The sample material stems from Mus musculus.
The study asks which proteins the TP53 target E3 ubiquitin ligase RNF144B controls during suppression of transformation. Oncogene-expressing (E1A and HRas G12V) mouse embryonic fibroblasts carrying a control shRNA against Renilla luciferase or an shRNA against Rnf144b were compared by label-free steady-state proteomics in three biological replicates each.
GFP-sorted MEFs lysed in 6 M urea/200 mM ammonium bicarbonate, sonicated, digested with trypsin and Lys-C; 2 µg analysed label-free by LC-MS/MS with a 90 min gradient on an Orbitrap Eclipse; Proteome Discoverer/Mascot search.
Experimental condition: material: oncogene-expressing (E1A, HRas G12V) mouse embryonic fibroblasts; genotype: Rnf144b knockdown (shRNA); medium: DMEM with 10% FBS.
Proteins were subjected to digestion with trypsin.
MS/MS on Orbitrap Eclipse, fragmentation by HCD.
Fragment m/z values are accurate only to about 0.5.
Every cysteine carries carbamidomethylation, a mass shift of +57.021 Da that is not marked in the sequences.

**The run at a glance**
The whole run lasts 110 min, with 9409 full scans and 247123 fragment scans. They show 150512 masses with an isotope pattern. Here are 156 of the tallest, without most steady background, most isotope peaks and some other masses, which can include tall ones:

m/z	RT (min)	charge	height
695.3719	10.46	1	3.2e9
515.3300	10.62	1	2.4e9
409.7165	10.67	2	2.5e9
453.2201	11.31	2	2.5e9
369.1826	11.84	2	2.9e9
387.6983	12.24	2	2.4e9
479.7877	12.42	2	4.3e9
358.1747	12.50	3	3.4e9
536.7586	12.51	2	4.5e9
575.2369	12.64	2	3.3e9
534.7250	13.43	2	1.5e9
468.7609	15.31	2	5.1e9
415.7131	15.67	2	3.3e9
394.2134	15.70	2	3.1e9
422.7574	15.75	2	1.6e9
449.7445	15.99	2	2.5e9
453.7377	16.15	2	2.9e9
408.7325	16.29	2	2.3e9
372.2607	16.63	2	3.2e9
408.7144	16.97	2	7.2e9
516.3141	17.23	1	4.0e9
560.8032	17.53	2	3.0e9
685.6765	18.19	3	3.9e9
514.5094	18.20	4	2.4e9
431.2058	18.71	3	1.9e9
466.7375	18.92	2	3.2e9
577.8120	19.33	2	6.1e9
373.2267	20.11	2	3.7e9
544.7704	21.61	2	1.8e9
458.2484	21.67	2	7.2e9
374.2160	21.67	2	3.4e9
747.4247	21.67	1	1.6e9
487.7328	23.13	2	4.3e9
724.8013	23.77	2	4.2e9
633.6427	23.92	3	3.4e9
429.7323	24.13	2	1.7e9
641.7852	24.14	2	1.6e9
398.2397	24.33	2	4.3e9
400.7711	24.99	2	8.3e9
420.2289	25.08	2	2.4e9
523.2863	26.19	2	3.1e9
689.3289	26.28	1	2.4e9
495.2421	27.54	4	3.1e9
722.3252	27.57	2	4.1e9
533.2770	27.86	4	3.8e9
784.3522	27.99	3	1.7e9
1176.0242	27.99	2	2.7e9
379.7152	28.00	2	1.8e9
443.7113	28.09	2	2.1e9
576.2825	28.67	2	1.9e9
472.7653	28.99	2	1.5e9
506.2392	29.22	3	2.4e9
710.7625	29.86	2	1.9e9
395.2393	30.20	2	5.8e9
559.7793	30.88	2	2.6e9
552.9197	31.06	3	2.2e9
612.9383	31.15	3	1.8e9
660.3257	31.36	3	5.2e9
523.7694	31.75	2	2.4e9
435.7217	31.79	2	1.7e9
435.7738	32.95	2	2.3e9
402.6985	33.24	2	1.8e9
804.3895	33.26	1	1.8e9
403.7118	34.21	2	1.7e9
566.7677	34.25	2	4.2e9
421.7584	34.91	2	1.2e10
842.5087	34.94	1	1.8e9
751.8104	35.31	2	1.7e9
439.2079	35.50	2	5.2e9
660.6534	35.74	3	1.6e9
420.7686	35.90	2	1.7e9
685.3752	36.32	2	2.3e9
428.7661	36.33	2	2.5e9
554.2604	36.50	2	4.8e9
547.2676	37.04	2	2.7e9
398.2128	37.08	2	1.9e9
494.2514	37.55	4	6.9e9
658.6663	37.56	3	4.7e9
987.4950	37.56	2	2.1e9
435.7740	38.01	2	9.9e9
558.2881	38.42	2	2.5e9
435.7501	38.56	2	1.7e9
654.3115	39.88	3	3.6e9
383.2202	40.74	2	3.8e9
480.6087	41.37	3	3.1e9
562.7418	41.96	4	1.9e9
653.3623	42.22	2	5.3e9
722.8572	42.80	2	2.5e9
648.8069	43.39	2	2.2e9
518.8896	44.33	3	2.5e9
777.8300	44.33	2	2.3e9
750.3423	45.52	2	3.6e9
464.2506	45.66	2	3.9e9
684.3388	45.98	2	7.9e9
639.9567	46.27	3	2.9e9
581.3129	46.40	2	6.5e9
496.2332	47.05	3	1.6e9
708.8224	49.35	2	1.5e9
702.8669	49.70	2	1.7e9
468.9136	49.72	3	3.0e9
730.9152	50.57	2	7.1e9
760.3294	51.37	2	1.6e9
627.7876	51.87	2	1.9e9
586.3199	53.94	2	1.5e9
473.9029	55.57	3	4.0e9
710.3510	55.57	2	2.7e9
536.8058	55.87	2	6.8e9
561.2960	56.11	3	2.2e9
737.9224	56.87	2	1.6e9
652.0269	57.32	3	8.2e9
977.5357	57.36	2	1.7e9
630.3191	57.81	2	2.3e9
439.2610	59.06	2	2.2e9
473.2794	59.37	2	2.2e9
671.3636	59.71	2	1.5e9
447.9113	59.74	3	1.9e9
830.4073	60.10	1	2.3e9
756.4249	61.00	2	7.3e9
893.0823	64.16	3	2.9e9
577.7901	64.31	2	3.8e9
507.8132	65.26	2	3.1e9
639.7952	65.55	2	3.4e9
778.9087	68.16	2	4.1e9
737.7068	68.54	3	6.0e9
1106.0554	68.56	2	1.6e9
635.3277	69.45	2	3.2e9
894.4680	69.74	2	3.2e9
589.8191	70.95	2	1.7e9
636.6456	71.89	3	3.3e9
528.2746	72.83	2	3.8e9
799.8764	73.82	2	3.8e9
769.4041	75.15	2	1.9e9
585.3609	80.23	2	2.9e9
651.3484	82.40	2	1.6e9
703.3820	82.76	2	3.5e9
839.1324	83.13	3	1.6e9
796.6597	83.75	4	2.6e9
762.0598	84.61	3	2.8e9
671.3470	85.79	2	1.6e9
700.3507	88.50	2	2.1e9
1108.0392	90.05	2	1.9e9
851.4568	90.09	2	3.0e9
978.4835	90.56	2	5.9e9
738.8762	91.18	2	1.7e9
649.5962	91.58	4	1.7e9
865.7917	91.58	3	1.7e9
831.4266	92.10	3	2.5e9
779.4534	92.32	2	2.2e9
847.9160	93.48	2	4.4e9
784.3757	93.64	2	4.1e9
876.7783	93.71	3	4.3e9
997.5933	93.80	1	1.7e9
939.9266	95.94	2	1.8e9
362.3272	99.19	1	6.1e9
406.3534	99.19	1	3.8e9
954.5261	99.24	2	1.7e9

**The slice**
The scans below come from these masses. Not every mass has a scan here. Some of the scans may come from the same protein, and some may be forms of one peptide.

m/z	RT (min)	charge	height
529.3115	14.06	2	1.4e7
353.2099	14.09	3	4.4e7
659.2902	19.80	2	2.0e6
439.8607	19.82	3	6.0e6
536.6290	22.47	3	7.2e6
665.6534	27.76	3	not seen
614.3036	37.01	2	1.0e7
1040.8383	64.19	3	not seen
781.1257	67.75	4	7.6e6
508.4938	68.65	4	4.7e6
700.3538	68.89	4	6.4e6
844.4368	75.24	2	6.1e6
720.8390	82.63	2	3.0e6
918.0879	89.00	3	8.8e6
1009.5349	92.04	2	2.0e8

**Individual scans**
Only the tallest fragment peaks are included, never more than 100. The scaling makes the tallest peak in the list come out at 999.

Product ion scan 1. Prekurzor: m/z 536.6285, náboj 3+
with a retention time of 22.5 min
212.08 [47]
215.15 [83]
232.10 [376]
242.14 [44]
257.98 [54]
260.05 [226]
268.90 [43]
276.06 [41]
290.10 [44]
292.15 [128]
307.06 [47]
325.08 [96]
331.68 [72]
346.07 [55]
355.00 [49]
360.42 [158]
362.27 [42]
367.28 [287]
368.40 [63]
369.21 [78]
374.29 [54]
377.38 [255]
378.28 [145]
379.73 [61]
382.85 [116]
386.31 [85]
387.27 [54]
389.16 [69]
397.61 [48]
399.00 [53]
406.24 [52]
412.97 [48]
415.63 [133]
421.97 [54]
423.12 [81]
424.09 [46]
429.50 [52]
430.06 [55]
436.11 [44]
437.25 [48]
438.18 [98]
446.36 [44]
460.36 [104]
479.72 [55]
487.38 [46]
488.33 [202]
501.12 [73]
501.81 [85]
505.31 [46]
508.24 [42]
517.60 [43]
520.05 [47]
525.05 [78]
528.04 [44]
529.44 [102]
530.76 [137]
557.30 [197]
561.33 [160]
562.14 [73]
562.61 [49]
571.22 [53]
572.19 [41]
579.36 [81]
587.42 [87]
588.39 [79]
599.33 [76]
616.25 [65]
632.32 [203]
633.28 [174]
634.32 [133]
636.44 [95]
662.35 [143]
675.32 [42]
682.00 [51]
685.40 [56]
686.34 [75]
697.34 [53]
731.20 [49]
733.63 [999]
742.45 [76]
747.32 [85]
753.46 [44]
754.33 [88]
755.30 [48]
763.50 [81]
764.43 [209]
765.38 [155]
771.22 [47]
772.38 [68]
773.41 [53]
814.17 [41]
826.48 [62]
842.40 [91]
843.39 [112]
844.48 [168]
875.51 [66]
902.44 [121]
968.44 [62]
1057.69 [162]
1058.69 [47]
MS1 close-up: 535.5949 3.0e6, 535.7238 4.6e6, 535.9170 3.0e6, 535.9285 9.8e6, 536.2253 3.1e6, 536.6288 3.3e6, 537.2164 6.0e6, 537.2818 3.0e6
Possible sequences:
1. CVYKPVQPGPHVVK (high)
Labelled peaks:
579.36  y5
636.44  y6
733.63  y7
367.28  y7++
1057.69  y10
529.44  y10++
260.05  b2
423.12  b3
747.32  b6
875.51  b7
438.18  b7++
632.32  b11++
488.33  b13+++
561.33  y5-H2O
232.10  a2
530.76  p-H2O+++
562.14  y5-H2O isotope
1058.69  y10 isotope

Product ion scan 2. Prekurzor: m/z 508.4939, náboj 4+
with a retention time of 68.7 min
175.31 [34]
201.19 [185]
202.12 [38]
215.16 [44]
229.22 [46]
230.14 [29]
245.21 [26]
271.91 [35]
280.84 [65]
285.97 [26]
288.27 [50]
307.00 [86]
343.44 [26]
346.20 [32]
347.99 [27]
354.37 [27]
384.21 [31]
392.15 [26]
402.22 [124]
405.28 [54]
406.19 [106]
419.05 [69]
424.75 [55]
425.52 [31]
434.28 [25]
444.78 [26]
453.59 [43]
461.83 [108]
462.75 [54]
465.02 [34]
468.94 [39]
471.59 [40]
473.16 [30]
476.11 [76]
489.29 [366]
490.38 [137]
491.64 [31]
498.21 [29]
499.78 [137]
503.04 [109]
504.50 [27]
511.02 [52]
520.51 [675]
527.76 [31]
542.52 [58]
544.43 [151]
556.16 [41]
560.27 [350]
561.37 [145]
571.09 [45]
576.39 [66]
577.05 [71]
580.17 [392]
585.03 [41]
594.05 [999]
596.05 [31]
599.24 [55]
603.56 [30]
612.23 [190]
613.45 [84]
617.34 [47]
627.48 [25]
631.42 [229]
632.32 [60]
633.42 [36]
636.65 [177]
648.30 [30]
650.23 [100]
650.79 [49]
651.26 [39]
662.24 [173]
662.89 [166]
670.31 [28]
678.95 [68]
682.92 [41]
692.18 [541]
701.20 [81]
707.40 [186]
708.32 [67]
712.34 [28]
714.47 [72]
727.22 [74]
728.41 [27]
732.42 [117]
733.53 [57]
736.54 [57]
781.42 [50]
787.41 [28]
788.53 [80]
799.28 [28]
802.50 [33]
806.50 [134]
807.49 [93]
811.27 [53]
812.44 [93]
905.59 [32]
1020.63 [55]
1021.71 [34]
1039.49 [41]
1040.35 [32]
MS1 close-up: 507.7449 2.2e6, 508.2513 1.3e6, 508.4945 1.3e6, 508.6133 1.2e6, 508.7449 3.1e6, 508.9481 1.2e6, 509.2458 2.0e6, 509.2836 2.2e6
Possible sequences:
1. DDDRN[Deamidated]GHIDFITAASNLR (fairly high)
Labelled peaks:
288.27  y2
402.22  y3
489.29  y4
560.27  y5
631.42  y6
732.42  y7
811.27  b7
406.19  b7++
1039.49  b9
520.51  b9++
594.05  b10++
650.23  b11++
701.20  b12++
384.21  y3-H2O
599.24  b5-H2O
806.50  b15-H2O++
490.38  y4 isotope
561.37  y5 isotope
632.32  y6 isotope
733.53  y7 isotope
1040.35  b9 isotope

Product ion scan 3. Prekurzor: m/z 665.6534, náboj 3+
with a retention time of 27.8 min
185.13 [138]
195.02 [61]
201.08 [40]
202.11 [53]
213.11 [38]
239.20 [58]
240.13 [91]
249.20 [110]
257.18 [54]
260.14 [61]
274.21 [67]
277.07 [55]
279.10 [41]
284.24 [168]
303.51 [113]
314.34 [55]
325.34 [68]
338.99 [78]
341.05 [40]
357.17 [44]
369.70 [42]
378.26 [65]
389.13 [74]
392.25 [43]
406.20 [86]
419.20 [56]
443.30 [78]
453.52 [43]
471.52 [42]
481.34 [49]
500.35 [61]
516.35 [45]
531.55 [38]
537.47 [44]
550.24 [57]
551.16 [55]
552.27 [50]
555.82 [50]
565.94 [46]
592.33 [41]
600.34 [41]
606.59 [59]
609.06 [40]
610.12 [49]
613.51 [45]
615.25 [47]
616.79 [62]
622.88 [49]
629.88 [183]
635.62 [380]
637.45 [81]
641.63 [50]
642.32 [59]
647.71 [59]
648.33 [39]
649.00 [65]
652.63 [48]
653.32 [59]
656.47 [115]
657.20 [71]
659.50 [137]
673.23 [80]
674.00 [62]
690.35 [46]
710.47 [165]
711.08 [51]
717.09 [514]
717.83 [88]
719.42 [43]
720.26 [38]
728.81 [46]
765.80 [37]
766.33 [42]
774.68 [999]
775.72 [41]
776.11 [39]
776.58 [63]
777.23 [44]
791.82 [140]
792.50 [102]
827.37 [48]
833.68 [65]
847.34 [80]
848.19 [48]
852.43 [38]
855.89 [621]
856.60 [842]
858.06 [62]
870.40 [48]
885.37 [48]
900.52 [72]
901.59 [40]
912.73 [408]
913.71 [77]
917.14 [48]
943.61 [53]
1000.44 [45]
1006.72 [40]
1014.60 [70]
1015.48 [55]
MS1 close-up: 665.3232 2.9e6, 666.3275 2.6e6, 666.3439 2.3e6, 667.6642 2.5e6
Possible sequences:
1. GLLYDSSEEDEERPARK isolated at M+1 (high)
Labelled peaks:
303.51  y2
1000.44  y8
629.88  y10++
717.09  y12++
774.68  y13++
855.89  y14++
912.73  y15++
284.24  b3
659.50  p-H2O+++

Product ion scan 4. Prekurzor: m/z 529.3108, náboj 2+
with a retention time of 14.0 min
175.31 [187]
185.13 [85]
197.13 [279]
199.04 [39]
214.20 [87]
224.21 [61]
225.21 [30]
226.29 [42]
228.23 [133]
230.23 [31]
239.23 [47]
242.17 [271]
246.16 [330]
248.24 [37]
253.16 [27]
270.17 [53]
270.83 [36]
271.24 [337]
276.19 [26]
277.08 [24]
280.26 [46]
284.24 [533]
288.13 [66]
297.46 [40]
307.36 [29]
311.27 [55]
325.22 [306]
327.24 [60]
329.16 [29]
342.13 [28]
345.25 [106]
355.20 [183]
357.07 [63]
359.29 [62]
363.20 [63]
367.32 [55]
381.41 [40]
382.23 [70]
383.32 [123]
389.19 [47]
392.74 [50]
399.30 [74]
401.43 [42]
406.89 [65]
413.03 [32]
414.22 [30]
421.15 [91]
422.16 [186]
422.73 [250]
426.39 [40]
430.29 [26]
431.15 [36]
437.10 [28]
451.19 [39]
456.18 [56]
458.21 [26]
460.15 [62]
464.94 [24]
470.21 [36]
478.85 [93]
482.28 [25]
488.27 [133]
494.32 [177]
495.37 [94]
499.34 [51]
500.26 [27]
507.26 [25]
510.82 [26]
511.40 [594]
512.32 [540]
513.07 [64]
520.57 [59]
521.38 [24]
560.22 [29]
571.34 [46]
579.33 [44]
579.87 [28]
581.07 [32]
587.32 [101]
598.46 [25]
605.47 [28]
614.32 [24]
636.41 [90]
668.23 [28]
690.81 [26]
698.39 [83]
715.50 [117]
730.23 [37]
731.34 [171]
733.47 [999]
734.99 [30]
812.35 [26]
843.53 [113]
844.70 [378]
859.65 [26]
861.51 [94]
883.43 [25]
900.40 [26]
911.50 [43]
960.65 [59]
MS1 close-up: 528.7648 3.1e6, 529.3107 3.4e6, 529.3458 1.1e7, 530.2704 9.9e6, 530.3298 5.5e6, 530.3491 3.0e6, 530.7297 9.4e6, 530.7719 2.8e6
Relative to scan 1, this peptide measures about 550.26 Da lighter. The peaks in common include scan 1's y5, y6 and y7. Moved by the same mass: scan 1's b6 to 197.13 (b2 here), b7 to 325.22 (b3 here).
Possible sequences:
1. PVQPGPHVVK (high)
Labelled peaks:
246.16  y2
345.25  y3
482.28  y4
579.33  y5
636.41  y6
733.47  y7
861.51  y8
960.65  y9
197.13  b2
325.22  b3
422.16  b4
911.50  b9
228.23  y2-H2O
327.24  y3-H2O
843.53  y8-H2O

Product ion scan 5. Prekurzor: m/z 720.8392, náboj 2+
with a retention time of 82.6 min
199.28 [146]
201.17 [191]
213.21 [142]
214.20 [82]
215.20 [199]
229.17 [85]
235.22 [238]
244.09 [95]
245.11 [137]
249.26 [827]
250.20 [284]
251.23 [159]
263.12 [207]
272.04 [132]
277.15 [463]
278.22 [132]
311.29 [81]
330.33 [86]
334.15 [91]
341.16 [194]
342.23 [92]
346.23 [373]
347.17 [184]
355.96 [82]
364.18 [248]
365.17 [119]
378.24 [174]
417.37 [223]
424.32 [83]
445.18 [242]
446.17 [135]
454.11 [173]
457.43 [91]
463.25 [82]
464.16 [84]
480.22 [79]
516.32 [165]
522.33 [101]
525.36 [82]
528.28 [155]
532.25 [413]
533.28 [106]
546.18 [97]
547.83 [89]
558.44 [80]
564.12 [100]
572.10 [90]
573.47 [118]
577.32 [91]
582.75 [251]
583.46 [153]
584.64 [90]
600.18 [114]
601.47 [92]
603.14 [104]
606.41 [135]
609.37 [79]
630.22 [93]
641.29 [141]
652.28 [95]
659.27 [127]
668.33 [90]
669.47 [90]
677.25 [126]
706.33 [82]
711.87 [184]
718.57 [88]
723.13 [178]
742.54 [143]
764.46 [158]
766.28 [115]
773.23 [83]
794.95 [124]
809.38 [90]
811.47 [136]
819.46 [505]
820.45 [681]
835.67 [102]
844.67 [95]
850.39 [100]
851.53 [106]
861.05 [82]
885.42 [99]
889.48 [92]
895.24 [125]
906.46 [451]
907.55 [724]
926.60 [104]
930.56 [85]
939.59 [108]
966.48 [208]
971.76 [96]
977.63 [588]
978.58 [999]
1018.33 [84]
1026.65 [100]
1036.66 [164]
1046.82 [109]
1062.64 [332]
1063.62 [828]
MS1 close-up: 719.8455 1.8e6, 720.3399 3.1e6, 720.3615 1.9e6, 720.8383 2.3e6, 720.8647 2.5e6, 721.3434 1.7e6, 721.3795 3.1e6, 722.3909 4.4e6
Possible sequences:
1. FTVDTISAGQGDVM (fairly high)
Labelled peaks:
364.18  y3
606.41  y6
978.58  y10
463.25  b4
835.67  b8
330.33  b3-H2O
249.26  y2 or b2
677.25  y7 or b6
764.46  y8 or b7
711.87  p-H2O++

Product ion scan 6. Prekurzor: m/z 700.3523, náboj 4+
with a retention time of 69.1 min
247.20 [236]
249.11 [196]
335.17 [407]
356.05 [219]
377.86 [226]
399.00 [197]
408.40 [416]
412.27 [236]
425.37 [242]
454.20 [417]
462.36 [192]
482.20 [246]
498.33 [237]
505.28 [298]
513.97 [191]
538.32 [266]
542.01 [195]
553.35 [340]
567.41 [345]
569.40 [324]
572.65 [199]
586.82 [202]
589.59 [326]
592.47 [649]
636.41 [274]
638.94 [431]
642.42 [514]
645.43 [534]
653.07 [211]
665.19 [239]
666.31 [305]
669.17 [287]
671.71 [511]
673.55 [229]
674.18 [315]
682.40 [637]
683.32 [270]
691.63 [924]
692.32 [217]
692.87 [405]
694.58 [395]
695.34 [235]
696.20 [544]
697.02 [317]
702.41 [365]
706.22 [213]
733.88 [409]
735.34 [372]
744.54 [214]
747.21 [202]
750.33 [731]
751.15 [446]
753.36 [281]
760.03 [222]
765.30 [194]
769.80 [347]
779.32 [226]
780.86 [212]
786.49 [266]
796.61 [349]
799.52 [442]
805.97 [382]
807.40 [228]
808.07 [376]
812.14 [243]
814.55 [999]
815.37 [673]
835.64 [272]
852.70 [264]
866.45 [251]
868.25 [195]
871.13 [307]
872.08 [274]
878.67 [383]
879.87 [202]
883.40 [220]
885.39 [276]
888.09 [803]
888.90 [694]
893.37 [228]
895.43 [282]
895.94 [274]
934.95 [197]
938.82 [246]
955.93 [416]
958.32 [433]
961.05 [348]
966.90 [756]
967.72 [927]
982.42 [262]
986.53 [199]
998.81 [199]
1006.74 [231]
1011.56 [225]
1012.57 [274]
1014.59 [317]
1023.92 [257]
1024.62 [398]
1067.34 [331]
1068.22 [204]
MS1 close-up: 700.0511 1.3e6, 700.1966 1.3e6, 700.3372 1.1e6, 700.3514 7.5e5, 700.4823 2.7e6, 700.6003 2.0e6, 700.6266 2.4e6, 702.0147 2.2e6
Possible sequences:
1. VPDLQLSLGTFESQCHTGSHVGLSTK (high)
Labelled peaks:
335.17  y3
505.28  y5
885.39  y9
986.53  y10
750.33  y14++
814.55  y15++
888.09  y16++
592.47  y16+++
938.82  y17++
966.90  y18++
1067.34  y20++
425.37  b4
553.35  b5
666.31  b6
753.36  b7
866.45  b8
1024.62  b10
694.58  b13++
696.20  p-H2O++++

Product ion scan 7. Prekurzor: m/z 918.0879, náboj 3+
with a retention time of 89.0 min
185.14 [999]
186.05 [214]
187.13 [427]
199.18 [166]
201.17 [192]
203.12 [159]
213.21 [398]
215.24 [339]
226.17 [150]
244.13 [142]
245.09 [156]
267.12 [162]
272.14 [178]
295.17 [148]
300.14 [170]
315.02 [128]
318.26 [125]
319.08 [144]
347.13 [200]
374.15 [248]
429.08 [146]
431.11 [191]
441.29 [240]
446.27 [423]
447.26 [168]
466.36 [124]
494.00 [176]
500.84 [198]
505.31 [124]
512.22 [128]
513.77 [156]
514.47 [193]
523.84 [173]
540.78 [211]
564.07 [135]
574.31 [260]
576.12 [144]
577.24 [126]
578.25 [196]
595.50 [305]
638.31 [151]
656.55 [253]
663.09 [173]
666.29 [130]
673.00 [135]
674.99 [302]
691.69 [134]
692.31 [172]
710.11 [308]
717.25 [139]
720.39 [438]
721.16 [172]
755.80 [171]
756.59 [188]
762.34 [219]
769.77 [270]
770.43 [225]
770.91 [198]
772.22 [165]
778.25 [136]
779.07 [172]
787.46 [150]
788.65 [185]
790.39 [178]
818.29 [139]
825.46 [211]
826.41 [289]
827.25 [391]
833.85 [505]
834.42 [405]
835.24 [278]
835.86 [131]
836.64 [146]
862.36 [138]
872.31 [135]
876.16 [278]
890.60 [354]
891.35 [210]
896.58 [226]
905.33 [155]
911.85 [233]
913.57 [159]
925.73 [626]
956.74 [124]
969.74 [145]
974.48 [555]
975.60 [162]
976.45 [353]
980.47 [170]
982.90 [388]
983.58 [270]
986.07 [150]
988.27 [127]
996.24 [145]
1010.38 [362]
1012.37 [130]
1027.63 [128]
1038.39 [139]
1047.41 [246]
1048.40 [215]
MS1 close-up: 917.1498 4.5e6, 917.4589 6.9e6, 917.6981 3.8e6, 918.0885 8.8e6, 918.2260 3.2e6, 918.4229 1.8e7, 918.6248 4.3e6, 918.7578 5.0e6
Possible sequences:
1. VLSDDEEDVDFDIIHNAN[Deamidated]DTFTVK (fairly high)
Labelled peaks:
347.13  y3
595.50  y5
710.11  y6
825.46  y7
896.58  y8
1010.38  y9
876.16  y15++
925.73  y16++
982.90  y17++
1047.41  y18++
213.21  b2
300.14  b3
512.22  b5-H2O
185.14  a2
272.14  a3

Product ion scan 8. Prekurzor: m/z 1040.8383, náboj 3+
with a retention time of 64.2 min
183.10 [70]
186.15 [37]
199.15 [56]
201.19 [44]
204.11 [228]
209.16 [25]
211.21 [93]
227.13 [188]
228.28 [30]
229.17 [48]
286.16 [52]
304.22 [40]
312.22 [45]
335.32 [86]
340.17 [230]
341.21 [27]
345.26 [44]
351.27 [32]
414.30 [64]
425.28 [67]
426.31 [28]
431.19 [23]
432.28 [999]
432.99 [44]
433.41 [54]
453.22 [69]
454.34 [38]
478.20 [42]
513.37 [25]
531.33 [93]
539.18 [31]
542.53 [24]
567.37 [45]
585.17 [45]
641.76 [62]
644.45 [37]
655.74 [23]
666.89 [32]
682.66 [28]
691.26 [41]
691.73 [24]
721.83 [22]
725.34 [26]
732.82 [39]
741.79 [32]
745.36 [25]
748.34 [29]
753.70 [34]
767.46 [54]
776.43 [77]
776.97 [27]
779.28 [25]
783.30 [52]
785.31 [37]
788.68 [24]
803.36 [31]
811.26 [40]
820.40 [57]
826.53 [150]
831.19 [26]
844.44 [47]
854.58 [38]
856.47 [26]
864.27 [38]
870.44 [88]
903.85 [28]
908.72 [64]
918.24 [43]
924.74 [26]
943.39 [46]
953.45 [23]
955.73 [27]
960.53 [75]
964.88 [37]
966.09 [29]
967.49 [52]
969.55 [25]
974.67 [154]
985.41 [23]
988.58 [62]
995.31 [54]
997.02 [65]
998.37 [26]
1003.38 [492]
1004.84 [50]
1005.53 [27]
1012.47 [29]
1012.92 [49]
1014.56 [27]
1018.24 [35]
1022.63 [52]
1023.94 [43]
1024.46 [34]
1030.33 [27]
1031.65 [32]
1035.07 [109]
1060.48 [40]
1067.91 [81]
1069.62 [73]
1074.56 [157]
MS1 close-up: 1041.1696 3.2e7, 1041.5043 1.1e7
Possible sequences:
1. IPEINSSDMSAHVTSPSGHVTEAEIVPMGK (high)
Labelled peaks:
204.11  y2
335.32  y3
432.28  y4
531.33  y5
644.45  y6
844.44  y8
870.44  y17++
1067.91  y21++
1003.38  y29+++
211.21  b2
340.17  b3
453.22  b4
227.13  b4++
567.37  b5
856.47  b8
974.67  b19++
826.53  y8-H2O or b24+++
1074.56  y10 or b10
1035.07  p-H2O+++

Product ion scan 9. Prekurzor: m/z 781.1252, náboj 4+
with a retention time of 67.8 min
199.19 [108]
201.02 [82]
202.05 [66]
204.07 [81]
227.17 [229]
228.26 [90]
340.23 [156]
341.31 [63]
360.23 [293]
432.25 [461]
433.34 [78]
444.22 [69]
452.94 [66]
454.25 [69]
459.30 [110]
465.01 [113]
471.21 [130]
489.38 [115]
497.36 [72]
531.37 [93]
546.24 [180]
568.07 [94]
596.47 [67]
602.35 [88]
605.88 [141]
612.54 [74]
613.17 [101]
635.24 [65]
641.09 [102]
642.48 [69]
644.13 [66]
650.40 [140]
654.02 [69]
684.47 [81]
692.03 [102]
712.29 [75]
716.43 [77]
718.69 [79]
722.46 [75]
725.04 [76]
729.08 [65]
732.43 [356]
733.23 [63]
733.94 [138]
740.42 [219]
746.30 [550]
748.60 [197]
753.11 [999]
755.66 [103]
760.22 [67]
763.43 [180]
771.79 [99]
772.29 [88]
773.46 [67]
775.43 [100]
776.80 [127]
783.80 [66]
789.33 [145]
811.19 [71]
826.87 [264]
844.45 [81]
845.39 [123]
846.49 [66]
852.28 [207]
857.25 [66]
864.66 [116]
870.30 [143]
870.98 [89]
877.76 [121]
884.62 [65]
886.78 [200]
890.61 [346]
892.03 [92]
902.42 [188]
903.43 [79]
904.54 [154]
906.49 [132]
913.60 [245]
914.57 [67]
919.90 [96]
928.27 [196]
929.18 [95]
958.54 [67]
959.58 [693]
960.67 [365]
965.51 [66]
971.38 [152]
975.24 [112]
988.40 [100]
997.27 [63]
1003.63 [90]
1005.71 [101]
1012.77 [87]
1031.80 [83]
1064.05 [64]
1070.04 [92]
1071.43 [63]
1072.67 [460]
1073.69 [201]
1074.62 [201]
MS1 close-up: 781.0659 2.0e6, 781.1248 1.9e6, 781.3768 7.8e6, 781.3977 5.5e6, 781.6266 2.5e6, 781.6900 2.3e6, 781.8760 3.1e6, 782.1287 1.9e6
Against scan 8, this peptide measures about 0.98 Da heavier. Shared peaks include that scan's b3, y2, y4, y5 and y8.
Possible sequences:
1. IPEIN[Deamidated]SSDMSAHVTSPSGHVTEAEIVPMGK (fairly high)
Labelled peaks:
204.07  y2
432.25  y4
531.37  y5
844.45  y8
1074.62  y10
890.61  y26+++
340.23  b3
642.48  b12++
692.03  b13++
906.49  b18++
975.24  b19++
971.38  y28+++ or b9-NH3
988.40  b9 or y19++
433.34  y4 isotope

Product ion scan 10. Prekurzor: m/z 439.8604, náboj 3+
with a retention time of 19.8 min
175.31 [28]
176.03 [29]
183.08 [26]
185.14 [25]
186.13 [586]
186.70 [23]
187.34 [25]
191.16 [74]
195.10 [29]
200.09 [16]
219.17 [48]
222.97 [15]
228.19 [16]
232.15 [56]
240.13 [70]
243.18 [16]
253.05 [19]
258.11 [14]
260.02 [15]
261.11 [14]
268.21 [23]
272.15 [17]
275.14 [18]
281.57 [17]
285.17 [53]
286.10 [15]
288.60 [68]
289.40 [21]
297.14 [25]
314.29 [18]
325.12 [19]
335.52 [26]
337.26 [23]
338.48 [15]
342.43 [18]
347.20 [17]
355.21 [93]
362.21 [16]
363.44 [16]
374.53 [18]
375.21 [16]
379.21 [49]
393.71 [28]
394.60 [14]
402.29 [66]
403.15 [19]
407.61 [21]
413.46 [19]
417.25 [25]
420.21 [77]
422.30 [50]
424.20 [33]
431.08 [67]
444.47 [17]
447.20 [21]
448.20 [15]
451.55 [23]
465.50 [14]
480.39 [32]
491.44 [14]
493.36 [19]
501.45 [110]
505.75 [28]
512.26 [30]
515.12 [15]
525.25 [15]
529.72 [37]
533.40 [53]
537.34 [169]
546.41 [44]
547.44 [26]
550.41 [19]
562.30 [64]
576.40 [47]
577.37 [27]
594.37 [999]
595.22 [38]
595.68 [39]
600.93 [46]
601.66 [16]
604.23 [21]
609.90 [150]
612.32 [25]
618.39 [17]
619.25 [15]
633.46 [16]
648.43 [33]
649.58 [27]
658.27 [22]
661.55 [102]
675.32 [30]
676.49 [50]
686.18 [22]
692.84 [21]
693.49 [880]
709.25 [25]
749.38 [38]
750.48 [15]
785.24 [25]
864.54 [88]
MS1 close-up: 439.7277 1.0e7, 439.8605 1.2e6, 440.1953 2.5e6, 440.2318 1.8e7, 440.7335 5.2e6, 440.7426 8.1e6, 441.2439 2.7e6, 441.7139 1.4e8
Possible sequences:
1. VCGHDTDIMNR (fairly high)
Labelled peaks:
175.31  y1
420.21  y3
533.40  y4
648.43  y5
749.38  y6
864.54  y7
501.45  y8++
609.90  y10++
785.24  b7
232.15  a2
750.48  y6 isotope

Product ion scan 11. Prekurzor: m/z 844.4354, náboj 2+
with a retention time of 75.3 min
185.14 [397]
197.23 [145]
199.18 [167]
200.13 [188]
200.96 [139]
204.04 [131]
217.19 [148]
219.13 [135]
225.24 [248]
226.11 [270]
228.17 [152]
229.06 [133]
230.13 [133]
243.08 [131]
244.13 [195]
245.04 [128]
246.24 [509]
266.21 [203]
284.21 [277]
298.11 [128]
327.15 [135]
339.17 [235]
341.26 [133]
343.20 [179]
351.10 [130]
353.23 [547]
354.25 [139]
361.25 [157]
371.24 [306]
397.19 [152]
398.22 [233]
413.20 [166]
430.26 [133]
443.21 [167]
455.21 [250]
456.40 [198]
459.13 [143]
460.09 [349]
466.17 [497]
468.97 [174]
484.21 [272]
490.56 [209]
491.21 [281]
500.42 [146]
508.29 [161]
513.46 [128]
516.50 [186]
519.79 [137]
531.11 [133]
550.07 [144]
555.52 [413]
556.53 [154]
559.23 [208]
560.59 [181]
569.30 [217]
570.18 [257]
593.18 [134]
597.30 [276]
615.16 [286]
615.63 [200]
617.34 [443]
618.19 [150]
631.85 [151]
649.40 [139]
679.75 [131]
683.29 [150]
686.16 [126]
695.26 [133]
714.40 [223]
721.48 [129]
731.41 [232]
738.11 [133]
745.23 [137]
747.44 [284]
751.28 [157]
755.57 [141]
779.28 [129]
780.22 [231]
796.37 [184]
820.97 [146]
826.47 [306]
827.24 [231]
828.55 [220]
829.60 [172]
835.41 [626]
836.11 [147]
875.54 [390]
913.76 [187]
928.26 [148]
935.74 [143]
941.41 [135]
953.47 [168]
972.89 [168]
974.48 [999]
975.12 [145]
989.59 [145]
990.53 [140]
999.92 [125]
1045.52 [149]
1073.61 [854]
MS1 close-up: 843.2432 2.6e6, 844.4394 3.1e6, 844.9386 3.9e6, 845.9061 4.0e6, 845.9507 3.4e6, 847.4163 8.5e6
Possible sequences:
1. SPVSIMVVQSEIGDAR (high)
Labelled peaks:
246.24  y2
361.25  y3
747.44  y7
875.54  y8
974.48  y9
1073.61  y10
185.14  b2
284.21  b3
371.24  b4
714.40  b7
228.17  y2-H2O
266.21  b3-H2O
353.23  b4-H2O
597.30  b6-H2O
343.20  a4 or y3-H2O
835.41  p-H2O++
354.25  b4-H2O isotope

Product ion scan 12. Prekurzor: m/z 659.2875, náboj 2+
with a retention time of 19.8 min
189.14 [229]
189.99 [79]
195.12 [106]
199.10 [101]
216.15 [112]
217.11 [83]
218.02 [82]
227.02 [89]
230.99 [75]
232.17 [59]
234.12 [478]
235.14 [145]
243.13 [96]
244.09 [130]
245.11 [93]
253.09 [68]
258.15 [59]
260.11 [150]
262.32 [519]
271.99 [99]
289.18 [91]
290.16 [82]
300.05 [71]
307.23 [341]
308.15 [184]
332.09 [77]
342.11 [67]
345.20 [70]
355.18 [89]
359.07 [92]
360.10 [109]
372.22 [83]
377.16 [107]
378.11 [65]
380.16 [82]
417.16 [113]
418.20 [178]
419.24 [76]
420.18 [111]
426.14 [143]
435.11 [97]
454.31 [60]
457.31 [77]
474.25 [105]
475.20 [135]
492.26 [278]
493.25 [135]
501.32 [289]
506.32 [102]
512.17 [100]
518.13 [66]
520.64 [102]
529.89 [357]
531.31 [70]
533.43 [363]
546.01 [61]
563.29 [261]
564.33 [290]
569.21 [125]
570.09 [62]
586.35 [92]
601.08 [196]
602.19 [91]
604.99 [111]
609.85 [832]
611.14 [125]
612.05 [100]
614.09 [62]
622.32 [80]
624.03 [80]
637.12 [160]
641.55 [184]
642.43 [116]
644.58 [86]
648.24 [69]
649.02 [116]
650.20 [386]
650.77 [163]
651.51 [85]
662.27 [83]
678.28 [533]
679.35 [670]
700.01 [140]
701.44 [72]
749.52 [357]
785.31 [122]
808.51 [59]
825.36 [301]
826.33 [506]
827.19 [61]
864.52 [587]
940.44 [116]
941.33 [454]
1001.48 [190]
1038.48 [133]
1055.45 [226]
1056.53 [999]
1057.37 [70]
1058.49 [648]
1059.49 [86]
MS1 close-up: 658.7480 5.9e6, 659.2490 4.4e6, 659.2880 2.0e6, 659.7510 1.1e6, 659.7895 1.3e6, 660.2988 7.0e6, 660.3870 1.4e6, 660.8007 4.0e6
The same neutral mass as scan 10, in a different charge state and at about the same time. The peaks in common include that scan's b7, y3, y4, y6, y7, y8++ and y10++.
Possible sequences:
1. VCGHDTDIMNR (high)
Labelled peaks:
420.18  y3
533.43  y4
749.52  y6
864.52  y7
1001.48  y8
501.32  y8++
1058.49  y9
529.89  y9++
609.85  y10++
260.11  b2
454.31  b4
785.31  b7
289.18  y2 or a3
650.20  p-H2O++
1059.49  y9 isotope

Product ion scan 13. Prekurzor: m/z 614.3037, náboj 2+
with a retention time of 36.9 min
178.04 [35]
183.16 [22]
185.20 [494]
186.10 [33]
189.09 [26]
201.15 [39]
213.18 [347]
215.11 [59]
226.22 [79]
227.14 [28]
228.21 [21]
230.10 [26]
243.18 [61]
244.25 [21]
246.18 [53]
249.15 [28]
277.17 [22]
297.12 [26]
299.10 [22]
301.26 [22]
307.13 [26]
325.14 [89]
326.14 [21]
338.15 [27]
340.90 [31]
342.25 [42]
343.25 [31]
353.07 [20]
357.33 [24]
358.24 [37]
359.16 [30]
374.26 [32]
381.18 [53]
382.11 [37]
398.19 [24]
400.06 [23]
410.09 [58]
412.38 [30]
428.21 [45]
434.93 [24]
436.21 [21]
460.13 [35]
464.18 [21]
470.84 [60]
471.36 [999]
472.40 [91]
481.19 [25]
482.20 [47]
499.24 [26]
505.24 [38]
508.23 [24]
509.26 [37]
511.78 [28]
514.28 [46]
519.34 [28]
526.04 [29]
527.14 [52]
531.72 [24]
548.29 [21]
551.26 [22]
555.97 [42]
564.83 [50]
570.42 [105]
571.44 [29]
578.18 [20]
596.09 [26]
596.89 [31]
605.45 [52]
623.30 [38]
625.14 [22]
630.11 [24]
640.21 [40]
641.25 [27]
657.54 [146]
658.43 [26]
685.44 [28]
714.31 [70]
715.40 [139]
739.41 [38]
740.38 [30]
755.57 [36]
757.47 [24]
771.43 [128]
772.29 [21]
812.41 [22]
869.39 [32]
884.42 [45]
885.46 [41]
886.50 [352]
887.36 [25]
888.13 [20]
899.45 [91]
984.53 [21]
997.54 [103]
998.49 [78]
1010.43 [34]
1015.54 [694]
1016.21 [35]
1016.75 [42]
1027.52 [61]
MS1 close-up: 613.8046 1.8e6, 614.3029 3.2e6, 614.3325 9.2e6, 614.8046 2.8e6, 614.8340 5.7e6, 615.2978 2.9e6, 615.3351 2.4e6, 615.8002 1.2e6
Possible sequences:
1. SVN[Deamidated]GGPGSPDLAR (very low)
Labelled peaks:
246.18  y2
715.40  y7
812.41  y8
570.42  b7
657.54  b8

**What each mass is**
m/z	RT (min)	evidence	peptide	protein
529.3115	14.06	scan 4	PVQPGPHVVK	Flnb
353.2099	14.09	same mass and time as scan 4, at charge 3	PVQPGPHVVK	Flnb
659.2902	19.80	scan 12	VCGHDTDIMNR	Chaf1a
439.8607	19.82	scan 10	VCGHDTDIMNR	Chaf1a
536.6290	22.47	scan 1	CVYKPVQPGPHVVK	Flnb
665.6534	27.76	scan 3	GLLYDSSEEDEERPARK isolated at M+1	Mcm2
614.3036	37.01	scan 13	SVN[Deamidated]GGPGSPDLAR (only a guess)	Pcdh7, if the peptide is right
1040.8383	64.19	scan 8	IPEINSSDMSAHVTSPSGHVTEAEIVPMGK	Flnb
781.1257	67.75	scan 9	IPEIN[Deamidated]SSDMSAHVTSPSGHVTEAEIVPMGK	Flnb
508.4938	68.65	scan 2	DDDRN[Deamidated]GHIDFITAASNLR	Uba6
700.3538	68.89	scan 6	VPDLQLSLGTFESQCHTGSHVGLSTK	Chaf1a
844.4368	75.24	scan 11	SPVSIMVVQSEIGDAR	Flnb
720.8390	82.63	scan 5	FTVDTISAGQGDVM	Flnb
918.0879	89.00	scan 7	VLSDDEEDVDFDIIHNAN[Deamidated]DTFTVK	Flnb
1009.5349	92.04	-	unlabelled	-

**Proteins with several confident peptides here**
- Scans 1, 4, 5, 7, 8, 9 and 11: 6 peptides of Filamin-B (Flnb, Q80X90). These scans cover residues 277-290, 416-429, 787-810, 1988-2003 and 2121-2150 of its 2602 residues.
- Scans 6, 10 and 12: 2 peptides of Chromatin assembly factor 1 subunit A (Chaf1a, Q9QWF0). These scans cover residues 60-85 and 504-514 of its 911 residues.